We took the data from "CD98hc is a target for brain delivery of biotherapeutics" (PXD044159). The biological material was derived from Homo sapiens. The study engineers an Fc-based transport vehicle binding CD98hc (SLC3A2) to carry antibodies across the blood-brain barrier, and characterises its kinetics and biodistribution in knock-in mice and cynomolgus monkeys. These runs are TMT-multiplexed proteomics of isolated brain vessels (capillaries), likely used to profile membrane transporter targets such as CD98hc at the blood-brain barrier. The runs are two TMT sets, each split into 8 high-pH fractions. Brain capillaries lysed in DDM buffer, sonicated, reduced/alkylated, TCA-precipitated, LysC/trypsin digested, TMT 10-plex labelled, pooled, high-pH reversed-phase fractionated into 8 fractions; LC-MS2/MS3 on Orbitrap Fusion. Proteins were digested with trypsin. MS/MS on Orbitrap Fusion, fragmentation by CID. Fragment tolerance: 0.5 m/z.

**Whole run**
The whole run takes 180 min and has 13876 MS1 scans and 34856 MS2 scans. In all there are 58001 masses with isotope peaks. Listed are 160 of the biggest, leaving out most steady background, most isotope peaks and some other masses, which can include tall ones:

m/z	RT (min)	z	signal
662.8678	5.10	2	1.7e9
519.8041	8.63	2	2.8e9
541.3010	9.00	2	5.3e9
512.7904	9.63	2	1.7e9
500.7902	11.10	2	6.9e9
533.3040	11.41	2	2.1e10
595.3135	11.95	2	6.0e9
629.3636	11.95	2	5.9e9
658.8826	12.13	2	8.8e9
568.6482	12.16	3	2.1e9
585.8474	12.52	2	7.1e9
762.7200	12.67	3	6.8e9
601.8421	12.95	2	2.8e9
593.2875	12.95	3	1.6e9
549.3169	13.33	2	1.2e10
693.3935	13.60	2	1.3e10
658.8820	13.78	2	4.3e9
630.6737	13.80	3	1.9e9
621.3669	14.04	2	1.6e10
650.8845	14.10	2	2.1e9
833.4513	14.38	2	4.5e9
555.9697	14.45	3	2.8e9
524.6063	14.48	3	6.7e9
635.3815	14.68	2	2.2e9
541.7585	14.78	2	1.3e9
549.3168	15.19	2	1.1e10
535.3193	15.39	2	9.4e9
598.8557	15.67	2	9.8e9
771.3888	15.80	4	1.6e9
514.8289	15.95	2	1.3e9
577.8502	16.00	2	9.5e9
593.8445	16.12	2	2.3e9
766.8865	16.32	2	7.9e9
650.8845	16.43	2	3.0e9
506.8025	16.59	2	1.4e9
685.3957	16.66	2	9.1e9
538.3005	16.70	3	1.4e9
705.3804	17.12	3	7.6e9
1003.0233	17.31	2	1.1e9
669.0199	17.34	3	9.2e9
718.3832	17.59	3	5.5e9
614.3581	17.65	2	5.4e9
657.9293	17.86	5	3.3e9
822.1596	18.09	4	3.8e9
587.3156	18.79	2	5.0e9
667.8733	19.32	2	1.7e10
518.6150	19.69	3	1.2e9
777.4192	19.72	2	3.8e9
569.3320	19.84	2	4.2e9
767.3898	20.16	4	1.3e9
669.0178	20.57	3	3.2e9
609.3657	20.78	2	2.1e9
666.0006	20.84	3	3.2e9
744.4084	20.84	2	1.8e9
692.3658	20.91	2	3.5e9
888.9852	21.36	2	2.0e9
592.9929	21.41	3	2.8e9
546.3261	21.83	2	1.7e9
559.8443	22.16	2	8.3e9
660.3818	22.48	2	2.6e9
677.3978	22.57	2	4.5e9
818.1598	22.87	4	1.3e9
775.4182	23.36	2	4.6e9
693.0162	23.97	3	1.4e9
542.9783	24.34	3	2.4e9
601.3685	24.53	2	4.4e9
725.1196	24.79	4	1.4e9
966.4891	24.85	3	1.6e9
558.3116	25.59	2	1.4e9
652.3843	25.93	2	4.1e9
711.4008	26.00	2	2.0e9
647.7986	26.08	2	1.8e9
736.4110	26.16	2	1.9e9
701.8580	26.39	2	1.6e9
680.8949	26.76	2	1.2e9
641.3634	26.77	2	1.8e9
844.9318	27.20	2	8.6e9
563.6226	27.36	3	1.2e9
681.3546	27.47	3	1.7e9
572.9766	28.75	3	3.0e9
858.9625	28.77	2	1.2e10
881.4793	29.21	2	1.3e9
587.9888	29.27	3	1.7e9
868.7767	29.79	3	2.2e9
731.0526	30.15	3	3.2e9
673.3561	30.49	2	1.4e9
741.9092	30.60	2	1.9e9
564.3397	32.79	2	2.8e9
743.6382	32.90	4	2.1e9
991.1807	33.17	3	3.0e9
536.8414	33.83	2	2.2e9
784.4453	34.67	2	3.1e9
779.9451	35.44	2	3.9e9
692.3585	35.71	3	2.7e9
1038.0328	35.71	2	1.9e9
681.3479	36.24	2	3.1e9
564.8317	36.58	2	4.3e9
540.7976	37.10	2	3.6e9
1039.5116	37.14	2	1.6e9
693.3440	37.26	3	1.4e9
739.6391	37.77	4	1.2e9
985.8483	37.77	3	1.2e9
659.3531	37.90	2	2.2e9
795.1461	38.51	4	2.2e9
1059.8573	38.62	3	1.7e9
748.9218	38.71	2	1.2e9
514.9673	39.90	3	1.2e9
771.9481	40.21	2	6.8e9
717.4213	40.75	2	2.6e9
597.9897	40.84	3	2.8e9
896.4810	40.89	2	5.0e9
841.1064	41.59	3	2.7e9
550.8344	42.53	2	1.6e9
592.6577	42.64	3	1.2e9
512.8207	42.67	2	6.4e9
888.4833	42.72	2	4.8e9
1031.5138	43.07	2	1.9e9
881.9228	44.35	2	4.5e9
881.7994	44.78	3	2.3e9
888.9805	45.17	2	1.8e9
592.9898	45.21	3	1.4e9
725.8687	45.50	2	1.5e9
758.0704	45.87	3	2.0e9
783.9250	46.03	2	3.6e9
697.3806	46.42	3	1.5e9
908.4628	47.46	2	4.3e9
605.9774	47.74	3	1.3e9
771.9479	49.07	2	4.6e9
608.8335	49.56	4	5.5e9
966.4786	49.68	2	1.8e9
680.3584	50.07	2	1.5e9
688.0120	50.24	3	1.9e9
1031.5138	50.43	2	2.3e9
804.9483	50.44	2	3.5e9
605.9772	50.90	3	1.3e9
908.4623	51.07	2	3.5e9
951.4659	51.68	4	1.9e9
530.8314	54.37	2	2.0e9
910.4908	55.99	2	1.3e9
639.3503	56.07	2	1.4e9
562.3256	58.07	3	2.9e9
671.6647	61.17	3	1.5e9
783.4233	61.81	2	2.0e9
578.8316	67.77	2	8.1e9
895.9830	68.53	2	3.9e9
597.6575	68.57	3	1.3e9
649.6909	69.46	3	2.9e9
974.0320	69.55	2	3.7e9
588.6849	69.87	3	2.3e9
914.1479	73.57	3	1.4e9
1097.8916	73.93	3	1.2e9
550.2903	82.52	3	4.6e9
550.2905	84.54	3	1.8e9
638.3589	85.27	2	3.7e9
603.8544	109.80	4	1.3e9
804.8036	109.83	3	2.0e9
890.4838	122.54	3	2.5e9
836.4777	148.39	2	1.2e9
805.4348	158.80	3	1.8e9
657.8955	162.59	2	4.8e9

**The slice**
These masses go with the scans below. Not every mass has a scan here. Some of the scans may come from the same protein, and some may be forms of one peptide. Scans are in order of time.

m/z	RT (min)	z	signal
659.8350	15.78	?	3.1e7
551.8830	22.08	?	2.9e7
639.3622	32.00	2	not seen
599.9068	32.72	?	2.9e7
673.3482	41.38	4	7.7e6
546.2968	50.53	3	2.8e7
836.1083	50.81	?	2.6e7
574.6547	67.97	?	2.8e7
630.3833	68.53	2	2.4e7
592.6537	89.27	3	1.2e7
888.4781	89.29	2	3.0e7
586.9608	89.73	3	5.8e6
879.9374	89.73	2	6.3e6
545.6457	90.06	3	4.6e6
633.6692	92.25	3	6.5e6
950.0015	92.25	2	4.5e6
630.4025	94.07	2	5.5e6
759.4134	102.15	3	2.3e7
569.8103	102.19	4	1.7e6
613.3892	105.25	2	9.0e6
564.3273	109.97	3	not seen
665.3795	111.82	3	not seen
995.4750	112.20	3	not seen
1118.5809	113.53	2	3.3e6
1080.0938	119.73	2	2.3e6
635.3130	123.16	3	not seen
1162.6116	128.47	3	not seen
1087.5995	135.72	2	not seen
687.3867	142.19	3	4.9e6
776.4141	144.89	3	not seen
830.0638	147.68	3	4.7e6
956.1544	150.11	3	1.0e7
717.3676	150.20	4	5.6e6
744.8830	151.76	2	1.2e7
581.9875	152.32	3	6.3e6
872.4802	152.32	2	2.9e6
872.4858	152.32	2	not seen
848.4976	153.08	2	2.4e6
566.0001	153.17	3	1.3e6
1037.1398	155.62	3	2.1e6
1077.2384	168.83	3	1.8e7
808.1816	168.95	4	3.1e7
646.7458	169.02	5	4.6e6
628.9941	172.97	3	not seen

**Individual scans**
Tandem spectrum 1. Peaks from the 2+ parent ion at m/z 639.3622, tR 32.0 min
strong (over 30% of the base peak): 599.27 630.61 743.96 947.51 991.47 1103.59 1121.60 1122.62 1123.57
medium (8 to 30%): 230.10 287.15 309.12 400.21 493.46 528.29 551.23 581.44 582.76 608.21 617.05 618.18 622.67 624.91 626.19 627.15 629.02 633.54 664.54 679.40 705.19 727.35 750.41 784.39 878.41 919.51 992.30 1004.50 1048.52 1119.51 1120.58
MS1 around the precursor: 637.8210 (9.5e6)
Best match: (+229.16)-GLQAQGYGVR (prob. 99%)
Peak identities: 551.23: y5 | 679.40: y6 | 750.41: y7 | 878.41: y8 | 991.47: y9 | 287.15: b1 | 400.21: b2 | 528.29: b3 | 599.27: b4 | 727.35: b5 | 784.39: b6 | 947.51: b7 | 1004.50: b8 | 1103.59: b9 | 581.44: b4-H2O | 919.51: a7 | 630.61: precursor-H2O 2+ | 992.30: y9 iso1

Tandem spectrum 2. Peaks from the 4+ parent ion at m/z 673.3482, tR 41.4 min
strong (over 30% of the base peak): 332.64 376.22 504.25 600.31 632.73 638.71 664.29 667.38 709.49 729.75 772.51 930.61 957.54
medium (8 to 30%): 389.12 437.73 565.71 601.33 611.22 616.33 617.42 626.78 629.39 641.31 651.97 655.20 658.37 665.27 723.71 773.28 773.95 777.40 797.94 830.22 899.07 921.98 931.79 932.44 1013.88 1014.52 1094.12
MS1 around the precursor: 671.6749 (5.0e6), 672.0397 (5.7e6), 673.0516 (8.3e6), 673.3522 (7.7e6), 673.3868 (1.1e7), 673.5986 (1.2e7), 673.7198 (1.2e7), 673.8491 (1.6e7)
Best match: C(+57.02)HPGYK(+229.16)PTTDEPTTVIC(+57.02)QK(+229.16) (prob. 90%)
Peak identities: 376.22: y1 | 504.25: y2 | 664.29: y3 | 332.64: y3 2+ | 777.40: y4 | 389.12: y4 2+ | 957.54: b15 2+ | 638.71: b15 3+ | 1013.88: b16 2+ | 1094.12: b17 2+ | 729.75: b17 3+ | 772.51: b18 3+ | 797.94: b12-H2O 2+ | 899.07: b14-H2O 2+ | 665.27: y3 iso1

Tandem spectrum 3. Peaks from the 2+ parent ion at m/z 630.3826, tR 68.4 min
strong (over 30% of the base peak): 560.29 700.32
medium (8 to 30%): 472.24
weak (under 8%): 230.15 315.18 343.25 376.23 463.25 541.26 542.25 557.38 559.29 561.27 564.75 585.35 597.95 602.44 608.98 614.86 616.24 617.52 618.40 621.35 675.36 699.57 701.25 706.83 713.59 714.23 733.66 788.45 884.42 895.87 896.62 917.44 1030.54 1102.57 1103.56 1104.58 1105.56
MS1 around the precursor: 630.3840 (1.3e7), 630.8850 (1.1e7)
Best match: (+229.16)-IELDPSK(+229.16) (prob. 99%)
Peak identities: 376.23: y1 | 463.25: y2 | 560.29: y3 | 675.36: y4 | 788.45: y5 | 917.44: y6 | 343.25: b1 | 472.24: b2 | 585.35: b3 | 700.32: b4 | 884.42: b6 | 315.18: a1 | 557.38: a3 | 621.35: precursor-H2O 2+ | 561.27: y3 iso1 | 701.25: b4 iso1

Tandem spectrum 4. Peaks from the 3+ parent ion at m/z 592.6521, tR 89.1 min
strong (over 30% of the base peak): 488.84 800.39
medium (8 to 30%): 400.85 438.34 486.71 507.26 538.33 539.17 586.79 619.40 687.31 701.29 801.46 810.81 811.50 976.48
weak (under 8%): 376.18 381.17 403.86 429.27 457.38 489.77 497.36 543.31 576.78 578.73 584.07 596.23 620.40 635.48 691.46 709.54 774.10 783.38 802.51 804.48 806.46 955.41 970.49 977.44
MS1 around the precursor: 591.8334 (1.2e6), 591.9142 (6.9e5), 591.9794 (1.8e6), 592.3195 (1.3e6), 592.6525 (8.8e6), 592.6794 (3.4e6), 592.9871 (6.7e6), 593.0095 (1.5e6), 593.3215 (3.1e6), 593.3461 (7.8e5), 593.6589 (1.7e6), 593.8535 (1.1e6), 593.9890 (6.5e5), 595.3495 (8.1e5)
Best match: (+229.16)-ETSLTNTM(+15.99)GGYK(+229.16) (prob. 90%)
Peak identities: 376.18: y1 | 596.23: y3 | 800.39: y5 | 400.85: y5 2+ | 709.54: y11 2+ | 438.34: b6 2+ | 976.48: b7 | 488.84: b7 2+ | 619.40: b10 2+ | 701.29: b11 2+ | 783.38: y5-NH3 | 429.27: b6-H2O 2+ | 586.79: precursor-H2O 3+ | 801.46: y5 iso1 | 977.44: b7 iso1

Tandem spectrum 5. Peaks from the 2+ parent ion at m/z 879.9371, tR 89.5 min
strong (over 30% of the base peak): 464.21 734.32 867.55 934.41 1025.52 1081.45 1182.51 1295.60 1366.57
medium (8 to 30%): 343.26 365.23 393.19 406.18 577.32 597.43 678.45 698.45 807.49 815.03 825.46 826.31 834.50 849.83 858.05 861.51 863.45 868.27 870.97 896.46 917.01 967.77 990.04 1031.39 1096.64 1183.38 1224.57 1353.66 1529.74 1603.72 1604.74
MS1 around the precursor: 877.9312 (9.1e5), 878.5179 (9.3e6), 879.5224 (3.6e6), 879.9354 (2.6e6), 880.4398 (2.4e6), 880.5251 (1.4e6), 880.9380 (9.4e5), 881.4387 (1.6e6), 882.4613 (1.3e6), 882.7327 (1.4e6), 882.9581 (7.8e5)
Best match: (+229.16)-YALTFAEAQEAC(+57.02)R (prob. 99%)
Peak identities: 406.18: y3 | 734.32: y6 | 863.45: y7 | 934.41: y8 | 1081.45: y9 | 1182.51: y10 | 1295.60: y11 | 1366.57: y12 | 393.19: b1 | 464.21: b2 | 577.32: b3 | 678.45: b4 | 825.46: b5 | 896.46: b6 | 1025.52: b7 | 1096.64: b8 | 1224.57: b9 | 1353.66: b10 | 807.49: b5-H2O | 365.23: a1 | 870.97: precursor-H2O 2+ | 826.31: b5 iso1 | 1183.38: y10 iso1

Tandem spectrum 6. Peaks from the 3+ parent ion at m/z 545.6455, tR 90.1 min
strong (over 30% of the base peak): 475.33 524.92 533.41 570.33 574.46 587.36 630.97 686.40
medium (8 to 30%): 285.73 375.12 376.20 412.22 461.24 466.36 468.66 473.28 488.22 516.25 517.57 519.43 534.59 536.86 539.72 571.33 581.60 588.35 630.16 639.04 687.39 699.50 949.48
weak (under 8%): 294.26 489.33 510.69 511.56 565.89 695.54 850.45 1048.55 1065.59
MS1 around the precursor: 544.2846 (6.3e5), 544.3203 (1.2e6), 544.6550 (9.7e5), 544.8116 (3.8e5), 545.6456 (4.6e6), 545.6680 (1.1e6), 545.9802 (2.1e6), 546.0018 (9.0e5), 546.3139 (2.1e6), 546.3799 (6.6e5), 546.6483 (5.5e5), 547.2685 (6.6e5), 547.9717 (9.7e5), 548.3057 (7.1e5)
Best match: (+229.16)-NATAVTGRFIEAR (prob. 99%)
Peak identities: 375.12: y3 | 488.22: y4 | 949.48: y8 | 475.33: y8 2+ | 1048.55: y9 | 524.92: y9 2+ | 516.25: b3 | 587.36: b4 | 294.26: b4 2+ | 686.40: b5 | 574.46: b9 2+ | 630.97: b10 2+ | 695.54: b11 2+ | 466.36: y8-H2O 2+ | 570.33: b4-NH3 | 539.72: precursor-H2O 3+ | 489.33: y4 iso1 | 571.33: b4-NH3 iso1 | 588.35: b4 iso1 | 687.39: b5 iso1

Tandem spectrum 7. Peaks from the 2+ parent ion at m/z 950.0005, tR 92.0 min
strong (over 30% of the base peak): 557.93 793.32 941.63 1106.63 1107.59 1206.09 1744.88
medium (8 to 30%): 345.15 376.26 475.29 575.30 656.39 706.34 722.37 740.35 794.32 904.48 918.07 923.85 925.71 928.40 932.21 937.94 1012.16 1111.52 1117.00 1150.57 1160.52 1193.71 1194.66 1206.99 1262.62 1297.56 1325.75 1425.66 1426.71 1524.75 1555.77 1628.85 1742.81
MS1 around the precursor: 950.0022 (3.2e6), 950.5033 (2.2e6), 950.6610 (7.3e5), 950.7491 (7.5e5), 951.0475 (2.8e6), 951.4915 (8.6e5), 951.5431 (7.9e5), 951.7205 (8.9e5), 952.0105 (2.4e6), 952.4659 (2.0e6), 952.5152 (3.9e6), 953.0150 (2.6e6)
Best match: (+229.16)-DETMSPSTAFQVK(+229.16) (prob. 99%)
Peak identities: 376.26: y1 | 475.29: y2 | 1106.63: y8 | 1193.71: y9 | 1425.66: y11 | 345.15: b1 | 575.30: b3 | 706.34: b4 | 793.32: b5 | 904.48: y6-H2O | 794.32: b5 iso1 | 1426.71: y11 iso1

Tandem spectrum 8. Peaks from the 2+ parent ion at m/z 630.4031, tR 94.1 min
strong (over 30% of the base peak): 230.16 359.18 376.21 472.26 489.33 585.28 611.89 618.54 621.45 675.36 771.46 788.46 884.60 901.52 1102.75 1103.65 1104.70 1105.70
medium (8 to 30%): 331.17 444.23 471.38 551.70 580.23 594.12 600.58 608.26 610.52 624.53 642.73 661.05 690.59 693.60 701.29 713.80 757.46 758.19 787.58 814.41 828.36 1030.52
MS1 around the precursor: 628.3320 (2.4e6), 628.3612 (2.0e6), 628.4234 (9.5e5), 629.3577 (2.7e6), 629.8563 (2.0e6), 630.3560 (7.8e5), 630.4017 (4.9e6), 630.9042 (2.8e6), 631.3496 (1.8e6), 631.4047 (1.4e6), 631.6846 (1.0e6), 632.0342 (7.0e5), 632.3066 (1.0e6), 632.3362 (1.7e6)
Best match: (+229.16)-EILGEIK(+229.16) (prob. 90%); or (+229.16)-ELLGEIK(+229.16) (prob. 10%)
Mass alone cannot separate the I and L versions.
Peak identities (top candidate): 376.21: y1 | 489.33: y2 | 618.54: y3 | 675.36: y4 | 788.46: y5 | 901.52: y6 | 359.18: b1 | 472.26: b2 | 585.28: b3 | 771.46: b5 | 884.60: b6 | 471.38: y2-H2O | 331.17: a1 | 444.23: a2 | 621.45: precursor-H2O 2+

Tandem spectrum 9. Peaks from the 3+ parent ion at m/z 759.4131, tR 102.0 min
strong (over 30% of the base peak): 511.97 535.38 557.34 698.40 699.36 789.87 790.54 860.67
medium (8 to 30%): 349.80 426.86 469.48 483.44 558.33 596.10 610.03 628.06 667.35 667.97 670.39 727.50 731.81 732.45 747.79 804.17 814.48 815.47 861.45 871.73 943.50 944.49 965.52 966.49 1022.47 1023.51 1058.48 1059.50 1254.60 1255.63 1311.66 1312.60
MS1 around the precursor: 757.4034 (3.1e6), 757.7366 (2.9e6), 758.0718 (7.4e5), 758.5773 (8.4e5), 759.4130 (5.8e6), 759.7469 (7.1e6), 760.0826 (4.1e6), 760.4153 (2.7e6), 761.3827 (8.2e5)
Best match: (+229.16)-APHYPGIGPVDESGIPTAIR (prob. 99%)
Peak identities: 557.34: y5 | 670.39: y6 | 727.50: y7 | 814.48: y8 | 943.50: y9 | 1058.48: y10 | 1254.60: y12 | 628.06: y12 2+ | 1311.66: y13 | 789.87: y16 2+ | 871.73: y17 2+ | 535.38: b3 | 698.40: b4 | 349.80: b4 2+ | 426.86: b6 2+ | 965.52: b7 | 483.44: b7 2+ | 1022.47: b8 | 511.97: b8 2+ | 610.03: b10 2+ | 667.35: b11 2+ | 731.81: b12 2+ | 804.17: b14 2+ | 860.67: b15 2+ | 558.33: y5 iso1 | 699.36: b4 iso1 | 815.47: y8 iso1 | 944.49: y9 iso1 | 966.49: b7 iso1 | 1023.51: b8 iso1 | 1059.50: y10 iso1 | 1312.60: y13 iso1

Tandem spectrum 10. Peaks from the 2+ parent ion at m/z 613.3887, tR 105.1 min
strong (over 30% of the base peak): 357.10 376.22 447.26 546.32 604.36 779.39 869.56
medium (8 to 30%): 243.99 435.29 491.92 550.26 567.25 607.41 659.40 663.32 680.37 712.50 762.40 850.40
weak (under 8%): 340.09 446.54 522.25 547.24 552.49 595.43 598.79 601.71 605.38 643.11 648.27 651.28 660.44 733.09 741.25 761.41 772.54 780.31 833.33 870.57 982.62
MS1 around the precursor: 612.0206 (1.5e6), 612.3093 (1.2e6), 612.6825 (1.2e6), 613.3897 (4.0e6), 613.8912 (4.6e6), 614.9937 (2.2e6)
Best match: QDLPILVAK(+229.16) (prob. 99%)
Peak identities: 376.22: y1 | 447.26: y2 | 546.32: y3 | 659.40: y4 | 772.54: y5 | 869.56: y6 | 435.29: y6 2+ | 982.62: y7 | 491.92: y7 2+ | 243.99: b2 | 357.10: b3 | 567.25: b5 | 680.37: b6 | 779.39: b7 | 850.40: b8 | 340.09: b3-NH3 | 550.26: b5-NH3 | 663.32: b6-NH3 | 761.41: b7-H2O | 762.40: b7-NH3 | 833.33: b8-NH3 | 604.36: precursor-H2O 2+ | 547.24: y3 iso1 | 660.44: y4 iso1 | 780.31: b7 iso1 | 870.57: y6 iso1

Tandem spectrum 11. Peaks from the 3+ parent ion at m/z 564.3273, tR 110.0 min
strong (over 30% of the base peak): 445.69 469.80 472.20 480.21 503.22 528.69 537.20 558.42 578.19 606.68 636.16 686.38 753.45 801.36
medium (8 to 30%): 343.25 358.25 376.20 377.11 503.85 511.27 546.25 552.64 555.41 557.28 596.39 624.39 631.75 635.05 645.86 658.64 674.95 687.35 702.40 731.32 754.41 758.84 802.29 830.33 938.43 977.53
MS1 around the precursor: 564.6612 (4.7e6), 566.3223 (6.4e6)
Best match: (+229.16)-LPALEHDEGVLLR (prob. 99%)
Peak identities: 557.28: y5 | 686.38: y6 | 801.36: y7 | 938.43: y8 | 469.80: y8 2+ | 674.95: y12 2+ | 343.25: b1 | 511.27: b3 | 624.39: b4 | 753.45: b5 | 445.69: b6 2+ | 503.22: b7 2+ | 645.86: b10 2+ | 702.40: b11 2+ | 758.84: b12 2+ | 596.39: b9 2+ or a4 | 558.42: precursor-H2O 3+ | 687.35: y6 iso1 | 754.41: b5 iso1 | 802.29: y7 iso1

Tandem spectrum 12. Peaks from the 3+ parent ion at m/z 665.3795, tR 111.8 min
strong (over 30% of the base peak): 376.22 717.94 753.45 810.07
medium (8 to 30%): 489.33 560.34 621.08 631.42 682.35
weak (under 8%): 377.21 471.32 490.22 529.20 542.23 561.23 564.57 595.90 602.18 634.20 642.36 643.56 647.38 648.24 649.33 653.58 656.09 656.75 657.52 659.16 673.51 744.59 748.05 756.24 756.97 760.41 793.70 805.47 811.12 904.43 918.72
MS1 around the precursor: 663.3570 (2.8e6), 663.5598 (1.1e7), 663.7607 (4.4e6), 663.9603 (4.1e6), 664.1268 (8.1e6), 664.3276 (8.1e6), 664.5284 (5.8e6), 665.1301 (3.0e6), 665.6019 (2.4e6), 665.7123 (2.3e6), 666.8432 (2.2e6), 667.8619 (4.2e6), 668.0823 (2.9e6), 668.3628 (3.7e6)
Best match: (+229.16)-EAVLYVDSQEAALK(+229.16) (prob. 99%)
Peak identities: 376.22: y1 | 489.33: y2 | 560.34: y3 | 631.42: y4 | 760.41: y5 | 529.20: b3 | 642.36: b4 | 805.47: b5 | 904.43: b6 | 682.35: b10 2+ | 717.94: b11 2+ | 753.45: b12 2+ | 810.07: b13 2+ | 471.32: y2-H2O | 377.21: y1 iso1 | 490.22: y2 iso1 | 561.23: y3 iso1

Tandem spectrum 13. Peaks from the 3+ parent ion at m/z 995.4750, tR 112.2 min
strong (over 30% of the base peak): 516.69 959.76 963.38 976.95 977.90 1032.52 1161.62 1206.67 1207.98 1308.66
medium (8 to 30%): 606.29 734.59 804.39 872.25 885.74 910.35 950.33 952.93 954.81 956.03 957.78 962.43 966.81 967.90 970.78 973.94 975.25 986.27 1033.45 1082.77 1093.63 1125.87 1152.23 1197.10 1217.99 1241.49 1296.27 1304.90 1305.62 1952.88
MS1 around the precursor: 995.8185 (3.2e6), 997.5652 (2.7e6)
Best match: AYHEQLSVAEITSSC(+57.02)FEPNSQMVK(+229.16) (prob. 90%)
Peak identities: 606.29: y3 | 1032.52: y7 | 516.69: y7 2+ | 1161.62: y8 | 1308.66: y9 | 872.25: y13 2+ | 1241.49: b11 | 1952.88: b17 | 976.95: b17 2+ | 1082.77: b19 2+ | 1125.87: b20 2+ | 1304.90: b23 2+ | 804.39: y5-NH3 | 910.35: b8-H2O | 1296.27: b23-H2O 2+ | 734.59: y4 or y10 2+ | 1033.45: y7 iso1

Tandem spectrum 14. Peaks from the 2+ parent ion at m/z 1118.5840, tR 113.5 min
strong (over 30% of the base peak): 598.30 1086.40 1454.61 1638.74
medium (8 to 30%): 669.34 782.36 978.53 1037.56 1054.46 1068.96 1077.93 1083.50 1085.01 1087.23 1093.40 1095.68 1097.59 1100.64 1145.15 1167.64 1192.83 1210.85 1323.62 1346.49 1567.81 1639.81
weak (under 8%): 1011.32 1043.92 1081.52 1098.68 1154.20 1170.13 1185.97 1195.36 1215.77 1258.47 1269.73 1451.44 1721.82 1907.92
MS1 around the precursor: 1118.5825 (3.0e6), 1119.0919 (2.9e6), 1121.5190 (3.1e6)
Best match: (+229.16)-VGPDALPVSC(+57.02)PALNTPADGR (prob. 90%)
Peak identities: 1011.32: y10 | 1258.47: y12 | 1454.61: y14 | 1567.81: y15 | 1638.74: y16 | 1907.92: y19 | 598.30: b4 | 669.34: b5 | 782.36: b6 | 978.53: b8 | 1721.82: b15 | 1037.56: a9 | 1639.81: y16 iso1

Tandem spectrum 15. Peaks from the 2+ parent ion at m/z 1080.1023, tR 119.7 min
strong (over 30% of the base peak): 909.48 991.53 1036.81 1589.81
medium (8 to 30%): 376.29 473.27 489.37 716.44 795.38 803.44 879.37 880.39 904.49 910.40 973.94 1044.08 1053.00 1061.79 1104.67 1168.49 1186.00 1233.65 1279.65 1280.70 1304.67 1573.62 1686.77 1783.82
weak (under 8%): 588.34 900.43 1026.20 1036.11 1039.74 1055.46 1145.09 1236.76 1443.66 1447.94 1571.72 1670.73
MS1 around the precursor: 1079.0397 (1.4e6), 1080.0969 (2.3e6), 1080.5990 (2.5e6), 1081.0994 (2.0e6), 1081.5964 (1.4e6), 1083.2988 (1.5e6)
Best match: VLEPMPSTAEISTSGAVLK(+229.16) (prob. 90%)
Peak identities: 376.29: y1 | 489.37: y2 | 588.34: y3 | 716.44: y5 | 803.44: y6 | 904.49: y7 | 991.53: y8 | 1104.67: y9 | 1233.65: y10 | 1304.67: y11 | 1589.81: y14 | 795.38: y14 2+ | 909.48: y16 2+ | 973.94: y17 2+ | 1055.46: b10 | 1168.49: b11 | 1443.66: b14 | 1571.72: b16 | 1670.73: b17 | 1783.82: b18 | 900.43: y16-H2O 2+

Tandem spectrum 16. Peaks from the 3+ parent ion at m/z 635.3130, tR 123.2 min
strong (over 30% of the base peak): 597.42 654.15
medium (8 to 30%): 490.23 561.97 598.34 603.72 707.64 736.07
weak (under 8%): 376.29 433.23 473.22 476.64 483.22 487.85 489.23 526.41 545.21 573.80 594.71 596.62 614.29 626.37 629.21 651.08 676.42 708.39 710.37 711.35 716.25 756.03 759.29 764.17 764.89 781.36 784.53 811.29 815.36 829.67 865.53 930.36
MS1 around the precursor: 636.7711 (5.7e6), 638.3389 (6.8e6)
Best match: (+229.16)-NPQELYDVYC(+57.02)FAR (prob. 90%)
Peak identities: 716.25: y5 | 815.36: y6 | 930.36: y7 | 603.72: y9 2+

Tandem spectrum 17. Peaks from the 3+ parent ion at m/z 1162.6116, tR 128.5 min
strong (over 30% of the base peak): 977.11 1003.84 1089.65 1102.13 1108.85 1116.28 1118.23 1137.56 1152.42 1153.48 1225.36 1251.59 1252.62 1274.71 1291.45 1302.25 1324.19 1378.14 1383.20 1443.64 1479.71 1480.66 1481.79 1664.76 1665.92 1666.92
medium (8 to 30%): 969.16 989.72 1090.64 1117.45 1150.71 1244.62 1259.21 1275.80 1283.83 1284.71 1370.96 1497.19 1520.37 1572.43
Best match: (+229.16)-LEEMGFTDVGPEN(+0.98)K(+229.16)PVSVQETYEAK(+229.16) (prob. 55%); or (+229.16)-LEEMGFTDVGPENK(+229.16)PVSVQ(+0.98)ETYEAK(+229.16) (prob. 20%)
The doubt is over which residue is modified.
Peak identities (top candidate): 1283.83: y9 | 1479.71: y11 | 1089.65: y15 2+ | 1118.23: y16 2+ | 1225.36: y18 2+ | 1378.14: y21 2+ | 1443.64: y22 2+ | 1572.43: y24 2+ | 1152.42: b8 | 1251.59: b9 | 1003.84: b14 2+ | 1102.13: b16 2+ | 1259.21: b19 2+ | 1520.37: b23 2+ | 1284.71: y9 iso1

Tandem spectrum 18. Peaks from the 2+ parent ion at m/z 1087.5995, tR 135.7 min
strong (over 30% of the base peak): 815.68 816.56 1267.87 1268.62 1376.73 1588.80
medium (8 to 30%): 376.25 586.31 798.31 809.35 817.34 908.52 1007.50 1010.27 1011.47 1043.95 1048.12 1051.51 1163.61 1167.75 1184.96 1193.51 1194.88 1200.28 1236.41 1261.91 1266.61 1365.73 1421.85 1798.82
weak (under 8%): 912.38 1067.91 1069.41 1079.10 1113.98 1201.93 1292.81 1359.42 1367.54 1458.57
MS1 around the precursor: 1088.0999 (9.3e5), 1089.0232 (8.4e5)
Best match: (+229.16)-NLEPDNVGVVVFGNDK(+229.16) (prob. 99%)
Peak identities: 376.25: y1 | 809.35: y5 | 908.52: y6 | 1007.50: y7 | 1163.61: y9 | 1376.73: y11 | 1588.80: y13 | 586.31: b3 | 798.31: b5 | 912.38: b6 | 1011.47: b7 | 1167.75: b9 | 1266.61: b10 | 1365.73: b11 | 1798.82: b15 | 1051.51: b8-NH3

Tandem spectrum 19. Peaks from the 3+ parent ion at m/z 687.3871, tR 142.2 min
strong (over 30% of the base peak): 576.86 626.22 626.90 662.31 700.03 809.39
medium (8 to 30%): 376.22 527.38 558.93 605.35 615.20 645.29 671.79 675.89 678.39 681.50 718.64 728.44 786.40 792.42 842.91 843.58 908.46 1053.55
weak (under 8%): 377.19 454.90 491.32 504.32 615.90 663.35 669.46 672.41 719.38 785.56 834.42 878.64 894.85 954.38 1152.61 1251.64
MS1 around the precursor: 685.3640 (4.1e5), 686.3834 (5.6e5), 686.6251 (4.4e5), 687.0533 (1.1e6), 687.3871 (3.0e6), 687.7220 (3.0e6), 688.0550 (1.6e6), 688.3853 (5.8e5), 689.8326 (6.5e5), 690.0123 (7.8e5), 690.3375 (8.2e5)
Against scan 18, the neutral mass is about 114.04 Da lighter. Shared peaks include scan 18's y1, y5 and y6. Shifted by that mass: that scan's b9 to 1053.55 (b8 here), b10 to 1152.61 (b9 here), b11 to 1251.64 (b10 here).
Best match: (+229.16)-LEPDNVGVVVFGNDK(+229.16) (prob. 99%)
Peak identities: 376.22: y1 | 491.32: y2 | 605.35: y3 | 662.31: y4 | 809.39: y5 | 908.46: y6 | 454.90: y6 2+ | 504.32: y7 2+ | 954.38: b7 | 1053.55: b8 | 527.38: b8 2+ | 1152.61: b9 | 576.86: b9 2+ | 1251.64: b10 | 626.22: b10 2+ | 700.03: b11 2+ | 728.44: b12 2+ | 785.56: b13 2+ | 842.91: b14 2+ | 645.29: y4-NH3 | 792.42: y5-NH3 | 719.38: b12-H2O 2+ | 786.40: y13-NH3 2+ or y13-H2O 2+ | 681.50: precursor-H2O 3+ | 377.19: y1 iso1 | 663.35: y4 iso1

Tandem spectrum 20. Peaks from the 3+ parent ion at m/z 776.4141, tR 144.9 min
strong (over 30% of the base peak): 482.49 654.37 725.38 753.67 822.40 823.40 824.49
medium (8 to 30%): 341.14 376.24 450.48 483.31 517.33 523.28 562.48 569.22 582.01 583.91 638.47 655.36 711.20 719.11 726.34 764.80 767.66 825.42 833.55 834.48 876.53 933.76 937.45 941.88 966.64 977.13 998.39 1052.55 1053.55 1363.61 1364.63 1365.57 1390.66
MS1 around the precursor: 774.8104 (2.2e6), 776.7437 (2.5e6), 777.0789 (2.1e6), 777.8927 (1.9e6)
Best match: (+229.16)-VYSQDPQDLDIVAHALTGR (prob. 99%)
Peak identities: 517.33: y5 | 654.37: y6 | 725.38: y7 | 824.49: y8 | 937.45: y9 | 1052.55: y10 | 753.67: y14 2+ | 822.40: b5 | 582.01: b8 2+ | 638.47: b9 2+ | 1390.66: b10 | 941.88: b15 2+ | 998.39: b16 2+ | 655.36: y6 iso1 | 726.34: y7 iso1 | 823.40: b5 iso1 | 825.42: y8 iso1 | 1053.55: y10 iso1

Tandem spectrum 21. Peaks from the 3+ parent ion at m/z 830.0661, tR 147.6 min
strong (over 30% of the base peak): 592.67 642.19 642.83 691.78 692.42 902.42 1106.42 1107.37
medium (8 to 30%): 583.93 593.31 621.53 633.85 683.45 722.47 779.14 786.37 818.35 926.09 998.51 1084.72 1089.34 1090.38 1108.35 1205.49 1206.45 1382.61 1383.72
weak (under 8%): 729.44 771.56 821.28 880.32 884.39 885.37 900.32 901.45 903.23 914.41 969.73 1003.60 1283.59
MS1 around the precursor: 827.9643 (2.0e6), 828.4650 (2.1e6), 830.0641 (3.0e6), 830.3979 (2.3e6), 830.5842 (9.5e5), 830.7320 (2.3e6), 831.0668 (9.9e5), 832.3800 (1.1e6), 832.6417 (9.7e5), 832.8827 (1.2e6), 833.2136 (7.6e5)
Best match: (+229.16)-DPSQNINWVVPEGGGGPAYNGM (prob. 90%)
Peak identities: 880.32: y10 | 1106.42: y12 | 1205.49: y13 | 771.56: b5 | 884.39: b6 | 998.51: b7 | 1283.59: b9 | 1382.61: b10 | 1084.72: b19 2+ | 1089.34: y12-NH3 | 1090.38: y12-NH3 iso1 | 1107.37: y12 iso1 | 1206.45: y13 iso1 | 1383.72: b10 iso1

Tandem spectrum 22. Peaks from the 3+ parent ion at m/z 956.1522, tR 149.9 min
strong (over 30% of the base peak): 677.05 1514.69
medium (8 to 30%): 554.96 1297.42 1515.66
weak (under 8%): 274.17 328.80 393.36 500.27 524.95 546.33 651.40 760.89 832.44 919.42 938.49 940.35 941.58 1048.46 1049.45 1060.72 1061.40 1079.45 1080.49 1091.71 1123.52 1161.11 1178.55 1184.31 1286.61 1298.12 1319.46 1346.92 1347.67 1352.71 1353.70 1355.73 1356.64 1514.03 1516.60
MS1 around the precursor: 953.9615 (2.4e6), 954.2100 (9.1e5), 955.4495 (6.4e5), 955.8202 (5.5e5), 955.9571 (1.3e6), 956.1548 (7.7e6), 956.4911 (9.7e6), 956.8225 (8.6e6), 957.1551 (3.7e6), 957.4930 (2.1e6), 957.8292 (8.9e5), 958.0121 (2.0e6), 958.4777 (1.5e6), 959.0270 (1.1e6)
Best match: (+229.16)-STEATLSFGYLDPFPPEERPEVR (prob. 99%)
Peak identities: 274.17: y2 | 500.27: y4 | 554.96: y9 2+ | 1352.71: y11 | 677.05: y11 2+ | 832.44: b6 | 1123.52: b9 | 1286.61: b10 | 1514.69: b12 | 1184.31: b19 2+ | 1297.42: b21 2+ | 1346.92: b22 2+ | 1048.46: b8-H2O | 1049.45: b8-H2O iso1 | 1353.70: y11 iso1 | 1515.66: b12 iso1

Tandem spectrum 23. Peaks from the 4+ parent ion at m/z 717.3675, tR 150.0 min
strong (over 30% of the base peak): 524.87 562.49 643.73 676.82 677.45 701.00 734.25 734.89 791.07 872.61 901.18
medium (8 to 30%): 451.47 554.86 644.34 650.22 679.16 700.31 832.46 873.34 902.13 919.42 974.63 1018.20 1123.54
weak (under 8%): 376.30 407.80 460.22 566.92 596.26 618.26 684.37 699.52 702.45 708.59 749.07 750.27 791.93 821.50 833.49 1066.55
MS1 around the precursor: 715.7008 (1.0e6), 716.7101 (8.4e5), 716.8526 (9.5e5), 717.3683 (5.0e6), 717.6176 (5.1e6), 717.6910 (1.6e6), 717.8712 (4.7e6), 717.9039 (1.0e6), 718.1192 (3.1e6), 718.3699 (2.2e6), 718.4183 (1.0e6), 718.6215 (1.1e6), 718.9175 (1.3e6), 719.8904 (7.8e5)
The same neutral mass as scan 22, at another charge and at about the same time. Recurring here: that scan's b6, b9, y9 2+ and y11 2+.
Best match: (+229.16)-STEATLSFGYLDPFPPEERPEVR (prob. 90%)
Peak identities: 554.86: y9 2+ | 676.82: y11 2+ | 734.25: y12 2+ | 791.07: y13 2+ | 872.61: y14 2+ | 901.18: y15 2+ | 974.63: y16 2+ | 650.22: y16 3+ | 1018.20: y17 2+ | 679.16: y17 3+ | 618.26: b4 | 832.46: b6 | 919.42: b7 | 1066.55: b8 | 1123.54: b9 | 562.49: b9 2+ | 700.31: b11 2+ | 749.07: b12-H2O 2+ | 833.49: b6 iso1

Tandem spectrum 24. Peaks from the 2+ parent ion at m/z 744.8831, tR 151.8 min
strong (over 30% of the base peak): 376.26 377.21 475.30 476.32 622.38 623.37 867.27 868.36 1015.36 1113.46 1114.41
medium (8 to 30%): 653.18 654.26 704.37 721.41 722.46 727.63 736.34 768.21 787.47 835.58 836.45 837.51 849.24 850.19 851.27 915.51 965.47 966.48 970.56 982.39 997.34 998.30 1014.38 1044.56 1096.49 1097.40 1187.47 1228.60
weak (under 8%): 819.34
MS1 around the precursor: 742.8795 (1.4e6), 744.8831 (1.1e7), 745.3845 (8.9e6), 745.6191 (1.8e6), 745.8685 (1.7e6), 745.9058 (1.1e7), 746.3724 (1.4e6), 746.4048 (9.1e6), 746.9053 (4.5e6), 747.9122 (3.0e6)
Best match: NFDFEDVFVK(+229.16) (prob. 99%)
Peak identities: 376.26: y1 | 475.30: y2 | 622.38: y3 | 721.41: y4 | 836.45: y5 | 965.47: y6 | 653.18: b5 | 768.21: b6 | 867.27: b7 | 1014.38: b8 | 1113.46: b9 | 704.37: y4-NH3 | 819.34: y5-NH3 | 849.24: b7-H2O | 850.19: b7-NH3 | 997.34: b8-NH3 | 1096.49: b9-NH3 | 377.21: y1 iso1 | 476.32: y2 iso1

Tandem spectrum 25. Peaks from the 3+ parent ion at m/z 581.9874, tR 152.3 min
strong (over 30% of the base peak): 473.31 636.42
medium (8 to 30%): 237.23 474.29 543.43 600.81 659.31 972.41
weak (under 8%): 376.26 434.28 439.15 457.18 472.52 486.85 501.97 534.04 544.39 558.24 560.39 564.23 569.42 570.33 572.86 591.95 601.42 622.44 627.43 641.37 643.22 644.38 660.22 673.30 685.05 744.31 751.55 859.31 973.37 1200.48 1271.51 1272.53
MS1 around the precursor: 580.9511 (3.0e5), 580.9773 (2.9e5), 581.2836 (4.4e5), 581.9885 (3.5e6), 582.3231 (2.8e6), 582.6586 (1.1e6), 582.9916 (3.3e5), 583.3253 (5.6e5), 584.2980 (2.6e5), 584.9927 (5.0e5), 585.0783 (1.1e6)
Best match: NQTLTDWLLDAPK(+229.16) (prob. 99%)
Peak identities: 376.26: y1 | 473.31: y2 | 237.23: y2 2+ | 659.31: y4 | 751.55: y11 2+ | 457.18: b4 | 558.24: b5 | 673.30: b6 | 859.31: b7 | 972.41: b8 | 486.85: b8 2+ | 543.43: b9 2+ | 1200.48: b10 | 600.81: b10 2+ | 1271.51: b11 | 636.42: b11 2+ | 641.37: y4-H2O | 434.28: y6-H2O 2+ | 439.15: b4-H2O | 627.43: b11-H2O 2+ | 474.29: y2 iso1 | 660.22: y4 iso1 | 973.37: b8 iso1 | 1272.53: b11 iso1

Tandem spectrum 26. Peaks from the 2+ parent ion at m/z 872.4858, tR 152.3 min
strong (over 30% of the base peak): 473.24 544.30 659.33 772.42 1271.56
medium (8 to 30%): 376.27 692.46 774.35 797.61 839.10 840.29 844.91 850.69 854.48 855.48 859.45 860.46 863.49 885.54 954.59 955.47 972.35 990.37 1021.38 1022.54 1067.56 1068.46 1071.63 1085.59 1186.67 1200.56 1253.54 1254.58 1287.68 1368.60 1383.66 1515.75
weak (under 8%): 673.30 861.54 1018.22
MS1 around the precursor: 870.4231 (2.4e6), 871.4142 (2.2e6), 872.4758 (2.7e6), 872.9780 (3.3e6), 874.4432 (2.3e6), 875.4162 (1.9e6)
The same neutral mass as scan 25, at another charge and at about the same time. Recurring here: scan 25's b6, b7, b8, b10, b11, y1, y2 and y4.
Best match: NQTLTDWLLDAPK(+229.16) (prob. 90%)
Peak identities: 376.27: y1 | 473.24: y2 | 544.30: y3 | 659.33: y4 | 772.42: y5 | 885.54: y6 | 1071.63: y7 | 1186.67: y8 | 1287.68: y9 | 673.30: b6 | 859.45: b7 | 972.35: b8 | 1085.59: b9 | 1200.56: b10 | 1271.56: b11 | 1368.60: b12 | 1383.66: y10-NH3 | 955.47: b8-NH3 | 1067.56: b9-H2O | 1068.46: b9-NH3 | 1253.54: b11-H2O | 863.49: precursor-H2O 2+

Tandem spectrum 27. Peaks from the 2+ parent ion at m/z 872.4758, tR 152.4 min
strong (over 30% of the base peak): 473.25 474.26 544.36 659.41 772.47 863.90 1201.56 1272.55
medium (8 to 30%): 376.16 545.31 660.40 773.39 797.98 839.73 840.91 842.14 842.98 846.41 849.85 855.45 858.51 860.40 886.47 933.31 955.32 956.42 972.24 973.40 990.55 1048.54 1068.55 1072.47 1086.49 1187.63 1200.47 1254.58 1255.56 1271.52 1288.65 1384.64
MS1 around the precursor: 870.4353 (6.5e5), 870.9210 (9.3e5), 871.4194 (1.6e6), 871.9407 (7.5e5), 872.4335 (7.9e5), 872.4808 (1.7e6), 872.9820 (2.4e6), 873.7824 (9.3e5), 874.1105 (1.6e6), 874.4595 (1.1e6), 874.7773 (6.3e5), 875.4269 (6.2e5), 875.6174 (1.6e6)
The same neutral mass as scan 25, in a different charge state and at about the same time. Shared peaks include scan 25's b8, b10, b11, y1, y2 and y4.
Best match: NQTLTDWLLDAPK(+229.16) (prob. 85%)
Peak identities: 376.16: y1 | 473.25: y2 | 544.36: y3 | 659.41: y4 | 772.47: y5 | 972.24: b8 | 1200.47: b10 | 1271.52: b11 | 955.32: b8-NH3 | 1068.55: b9-NH3 | 1254.58: b11-NH3 | 474.26: y2 iso1 | 545.31: y3 iso1 | 956.42: b8-NH3 iso1 | 1255.56: b11-NH3 iso1

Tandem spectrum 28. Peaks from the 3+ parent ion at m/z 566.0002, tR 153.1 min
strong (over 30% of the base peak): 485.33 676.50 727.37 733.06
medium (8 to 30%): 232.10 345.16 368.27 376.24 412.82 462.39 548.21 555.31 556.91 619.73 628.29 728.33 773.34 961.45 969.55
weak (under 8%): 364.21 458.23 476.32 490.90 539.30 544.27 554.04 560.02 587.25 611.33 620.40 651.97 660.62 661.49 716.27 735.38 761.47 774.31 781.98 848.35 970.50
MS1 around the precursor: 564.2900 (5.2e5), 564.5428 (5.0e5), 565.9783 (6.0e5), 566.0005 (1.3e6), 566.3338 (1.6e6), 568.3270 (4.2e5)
Best match: (+229.16)-AIVDVPVGEELLGR (prob. 99%)
Peak identities: 232.10: y2 | 345.16: y3 | 458.23: y4 | 587.25: y5 | 716.27: y6 | 773.34: y7 | 969.55: y9 | 628.29: b4 | 727.37: b5 | 412.82: b6 2+ | 462.39: b7 2+ | 490.90: b8 2+ | 555.31: b9 2+ | 619.73: b10 2+ | 676.50: b11 2+ | 733.06: b12 2+ | 761.47: b13 2+ | 476.32: y9-H2O 2+ | 485.33: a3 or y9 2+ | 560.02: precursor-H2O 3+ | 728.33: b5 iso1 | 774.31: y7 iso1 | 970.50: y9 iso1

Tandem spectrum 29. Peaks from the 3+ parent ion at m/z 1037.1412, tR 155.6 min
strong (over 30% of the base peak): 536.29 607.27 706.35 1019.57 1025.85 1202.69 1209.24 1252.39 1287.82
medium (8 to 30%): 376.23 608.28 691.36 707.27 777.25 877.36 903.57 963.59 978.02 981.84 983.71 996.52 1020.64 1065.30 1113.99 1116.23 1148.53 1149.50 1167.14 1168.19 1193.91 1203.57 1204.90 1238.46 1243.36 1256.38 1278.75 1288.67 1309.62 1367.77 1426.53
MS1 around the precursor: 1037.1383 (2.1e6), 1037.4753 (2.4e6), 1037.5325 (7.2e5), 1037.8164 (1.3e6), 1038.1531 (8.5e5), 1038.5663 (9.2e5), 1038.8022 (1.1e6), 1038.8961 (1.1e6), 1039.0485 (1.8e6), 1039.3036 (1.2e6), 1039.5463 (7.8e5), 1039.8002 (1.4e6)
Best match: (+229.16)-FQGEWGTIC(+57.02)DDGWDSYDAAVAC(+57.02)K(+229.16) (prob. 90%)
Peak identities: 376.23: y1 | 536.29: y2 | 607.27: y3 | 706.35: y4 | 963.59: y7 | 981.84: y15 2+ | 691.36: b4 | 877.36: b5 | 1148.53: b8 | 1167.14: b18 2+ | 1202.69: b19 2+ | 1252.39: b20 2+ | 1287.82: b21 2+ | 1367.77: b22 2+ | 1278.75: b21-H2O 2+ | 777.25: y5 or y12-H2O 2+ | 608.28: y3 iso1 | 707.27: y4 iso1 | 1149.50: b8 iso1

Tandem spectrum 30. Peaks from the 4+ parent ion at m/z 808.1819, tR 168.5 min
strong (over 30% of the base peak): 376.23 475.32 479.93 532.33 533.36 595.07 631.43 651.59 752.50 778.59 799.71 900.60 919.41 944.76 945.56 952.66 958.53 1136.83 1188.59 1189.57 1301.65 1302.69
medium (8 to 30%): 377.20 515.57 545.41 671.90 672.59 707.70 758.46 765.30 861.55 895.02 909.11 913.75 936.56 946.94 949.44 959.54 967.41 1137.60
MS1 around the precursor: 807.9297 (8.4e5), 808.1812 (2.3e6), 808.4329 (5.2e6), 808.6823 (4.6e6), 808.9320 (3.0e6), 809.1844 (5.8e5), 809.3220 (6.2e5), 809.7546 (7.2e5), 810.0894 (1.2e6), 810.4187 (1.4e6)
Best match: (+229.16)-GDGPYSLVAVINSAQDAPSEAPTEVGVK(+229.16) (prob. 90%)
Peak identities: 376.23: y1 | 475.32: y2 | 532.33: y3 | 631.43: y4 | 861.55: y6 | 958.53: y7 | 479.93: y7 2+ | 515.57: y8 2+ | 671.90: y11 2+ | 707.70: y12 2+ | 919.41: b7 | 545.41: b9 2+ | 1188.59: b10 | 1301.65: b11 | 909.11: b16 2+ | 944.76: b17 2+ | 1136.83: b21 2+ | 778.59: b14-H2O 2+ | 377.20: y1 iso1 | 533.36: y3 iso1 | 959.54: y7 iso1 | 1302.69: b11 iso1

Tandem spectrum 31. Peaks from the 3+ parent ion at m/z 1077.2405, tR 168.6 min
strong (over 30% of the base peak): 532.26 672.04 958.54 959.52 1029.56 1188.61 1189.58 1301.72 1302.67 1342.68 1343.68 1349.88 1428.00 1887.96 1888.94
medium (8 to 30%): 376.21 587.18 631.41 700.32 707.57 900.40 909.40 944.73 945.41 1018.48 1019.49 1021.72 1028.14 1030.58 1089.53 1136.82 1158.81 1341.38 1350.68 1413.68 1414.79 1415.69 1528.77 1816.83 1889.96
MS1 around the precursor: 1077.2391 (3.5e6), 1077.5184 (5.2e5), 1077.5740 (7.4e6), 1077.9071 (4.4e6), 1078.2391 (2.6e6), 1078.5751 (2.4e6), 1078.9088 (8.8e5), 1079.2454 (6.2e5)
The same neutral mass as scan 30, at another charge and at about the same time. Shared peaks include that scan's b17 2+, b21 2+, y1, y3, y4, y7, y11 2+ and y12 2+.
Best match: (+229.16)-GDGPYSLVAVINSAQDAPSEAPTEVGVK(+229.16) (prob. 99%)
Peak identities: 376.21: y1 | 532.26: y3 | 631.41: y4 | 958.54: y7 | 1029.56: y8 | 1342.68: y11 | 672.04: y11 2+ | 1413.68: y12 | 707.57: y12 2+ | 1528.77: y13 | 1021.72: y18 2+ | 1018.48: b8 | 1089.53: b9 | 1188.61: b10 | 1301.72: b11 | 1415.69: b12 | 1816.83: b16 | 909.40: b16 2+ | 1887.96: b17 | 944.73: b17 2+ | 1136.82: b21 2+ | 1349.88: b25 2+ | 1428.00: b27 2+ | 900.40: b16-H2O 2+ or b16-NH3 2+ | 959.52: y7 iso1 | 1019.49: b8 iso1 | 1030.58: y8 iso1 | 1189.58: b10 iso1 | 1302.67: b11 iso1 | 1343.68: y11 iso1 | 1888.94: b17 iso1

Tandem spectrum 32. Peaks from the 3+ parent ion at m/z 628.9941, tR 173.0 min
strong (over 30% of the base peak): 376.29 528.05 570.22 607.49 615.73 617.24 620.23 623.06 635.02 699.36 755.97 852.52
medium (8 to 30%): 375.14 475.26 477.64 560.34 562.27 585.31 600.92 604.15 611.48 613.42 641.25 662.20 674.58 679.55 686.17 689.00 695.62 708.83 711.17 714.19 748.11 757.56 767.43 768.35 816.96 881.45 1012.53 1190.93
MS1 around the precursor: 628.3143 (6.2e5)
Best match: (+229.16)-YNFNADTNVELSLR (prob. 60%)
Peak identities: 375.14: y3 | 617.24: y5 | 768.35: b4 | 528.05: b7 2+ | 585.31: b8 2+ | 635.02: b9 2+ | 699.36: b10 2+ | 755.97: b11 2+ | 623.06: precursor-H2O 3+

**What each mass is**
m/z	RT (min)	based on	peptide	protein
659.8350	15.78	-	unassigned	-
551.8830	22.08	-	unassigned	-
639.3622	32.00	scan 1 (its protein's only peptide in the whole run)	(+229.16)-GLQAQGYGVR	TNFSF13 (or a close relative) (rests on one peptide)
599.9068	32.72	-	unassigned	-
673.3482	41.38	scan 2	C(+57.02)HPGYK(+229.16)PTTDEPTTVIC(+57.02)QK(+229.16)	C4BPA
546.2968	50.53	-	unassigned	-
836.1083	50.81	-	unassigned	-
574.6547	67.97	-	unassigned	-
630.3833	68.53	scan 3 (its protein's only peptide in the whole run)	(+229.16)-IELDPSK(+229.16)	PLXDC1 (rests on one peptide)
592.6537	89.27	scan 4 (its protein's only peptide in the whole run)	(+229.16)-ETSLTNTM(+15.99)GGYK(+229.16)	DAPK1 (rests on one peptide)
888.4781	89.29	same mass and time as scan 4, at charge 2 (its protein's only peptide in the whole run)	(+229.16)-ETSLTNTM(+15.99)GGYK(+229.16)	DAPK1 (rests on one peptide)
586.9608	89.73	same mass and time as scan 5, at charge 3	(+229.16)-YALTFAEAQEAC(+57.02)R	NCAN
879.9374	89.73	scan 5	(+229.16)-YALTFAEAQEAC(+57.02)R	NCAN
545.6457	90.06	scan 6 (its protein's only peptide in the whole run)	(+229.16)-NATAVTGRFIEAR	ATAD3B (rests on one peptide)
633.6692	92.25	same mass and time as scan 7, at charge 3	(+229.16)-DETMSPSTAFQVK(+229.16)	CNTN1
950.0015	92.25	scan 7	(+229.16)-DETMSPSTAFQVK(+229.16)	CNTN1
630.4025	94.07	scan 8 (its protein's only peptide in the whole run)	(+229.16)-EILGEIK(+229.16)	ITCH (or a close relative) (rests on one peptide)
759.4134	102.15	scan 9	(+229.16)-APHYPGIGPVDESGIPTAIR	SORBS2
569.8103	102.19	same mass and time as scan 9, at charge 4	(+229.16)-APHYPGIGPVDESGIPTAIR	SORBS2
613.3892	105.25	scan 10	QDLPILVAK(+229.16)	NCAN
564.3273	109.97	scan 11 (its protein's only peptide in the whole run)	(+229.16)-LPALEHDEGVLLR	DOCK3 (rests on one peptide)
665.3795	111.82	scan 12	(+229.16)-EAVLYVDSQEAALK(+229.16)	CRYM
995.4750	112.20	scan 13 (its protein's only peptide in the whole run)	AYHEQLSVAEITSSC(+57.02)FEPNSQMVK(+229.16)	TUBA8 (rests on one peptide)
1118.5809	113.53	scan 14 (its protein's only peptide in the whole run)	(+229.16)-VGPDALPVSC(+57.02)PALNTPADGR	FBLN7 (rests on one peptide)
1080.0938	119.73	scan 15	VLEPMPSTAEISTSGAVLK(+229.16)	CNTN1
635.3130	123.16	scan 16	(+229.16)-NPQELYDVYC(+57.02)FAR	NCAN
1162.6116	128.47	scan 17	(+229.16)-LEEMGFTDVGPEN(+0.98)K(+229.16)PVSVQETYEAK(+229.16) (uncertain)	SEPTIN10, if the peptide is right
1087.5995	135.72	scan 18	(+229.16)-NLEPDNVGVVVFGNDK(+229.16)	ATP5F1A
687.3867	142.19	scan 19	(+229.16)-LEPDNVGVVVFGNDK(+229.16)	ATP5F1A
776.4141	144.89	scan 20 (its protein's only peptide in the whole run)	(+229.16)-VYSQDPQDLDIVAHALTGR	ARHGAP31 (rests on one peptide)
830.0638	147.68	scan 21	(+229.16)-DPSQNINWVVPEGGGGPAYNGM	ETFDH
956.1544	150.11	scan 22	(+229.16)-STEATLSFGYLDPFPPEERPEVR	CNTN1
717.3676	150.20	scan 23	(+229.16)-STEATLSFGYLDPFPPEERPEVR	CNTN1
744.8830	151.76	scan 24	NFDFEDVFVK(+229.16)	NDUFA9
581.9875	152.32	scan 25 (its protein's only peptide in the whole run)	NQTLTDWLLDAPK(+229.16)	SYNJ1 (rests on one peptide)
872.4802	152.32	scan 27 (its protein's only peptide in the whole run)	NQTLTDWLLDAPK(+229.16)	SYNJ1 (rests on one peptide)
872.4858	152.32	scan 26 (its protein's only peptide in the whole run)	NQTLTDWLLDAPK(+229.16)	SYNJ1 (rests on one peptide)
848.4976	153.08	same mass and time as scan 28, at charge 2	(+229.16)-AIVDVPVGEELLGR	ATP5F1A
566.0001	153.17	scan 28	(+229.16)-AIVDVPVGEELLGR	ATP5F1A
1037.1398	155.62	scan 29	(+229.16)-FQGEWGTIC(+57.02)DDGWDSYDAAVAC(+57.02)K(+229.16)	CD163
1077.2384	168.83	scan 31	(+229.16)-GDGPYSLVAVINSAQDAPSEAPTEVGVK(+229.16)	CNTN1
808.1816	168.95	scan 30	(+229.16)-GDGPYSLVAVINSAQDAPSEAPTEVGVK(+229.16)	CNTN1
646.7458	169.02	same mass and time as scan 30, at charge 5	(+229.16)-GDGPYSLVAVINSAQDAPSEAPTEVGVK(+229.16)	CNTN1
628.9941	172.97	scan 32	(+229.16)-YNFNADTNVELSLR (uncertain)	SORBS2, if the peptide is right

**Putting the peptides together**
- Scans 5, 10 and 16: 3 peptides of Neurocan core protein (NCAN, O14594). These scans cover residues 89-97, 171-183 and 244-256 of its 1321 residues.
- Scans 7, 15, 22, 23, 30 and 31: 4 peptides of Contactin-1 (CNTN1, Q12860). These scans cover residues 125-147, 278-296, 771-783 and 791-818 of its 1018 residues.
- Scans 18, 19 and 28: 3 peptides of ATP synthase F(1) complex subunit alpha, mitochondrial (ATP5F1A, P25705). These scans cover residues 108-123 and 136-149 of its 553 residues.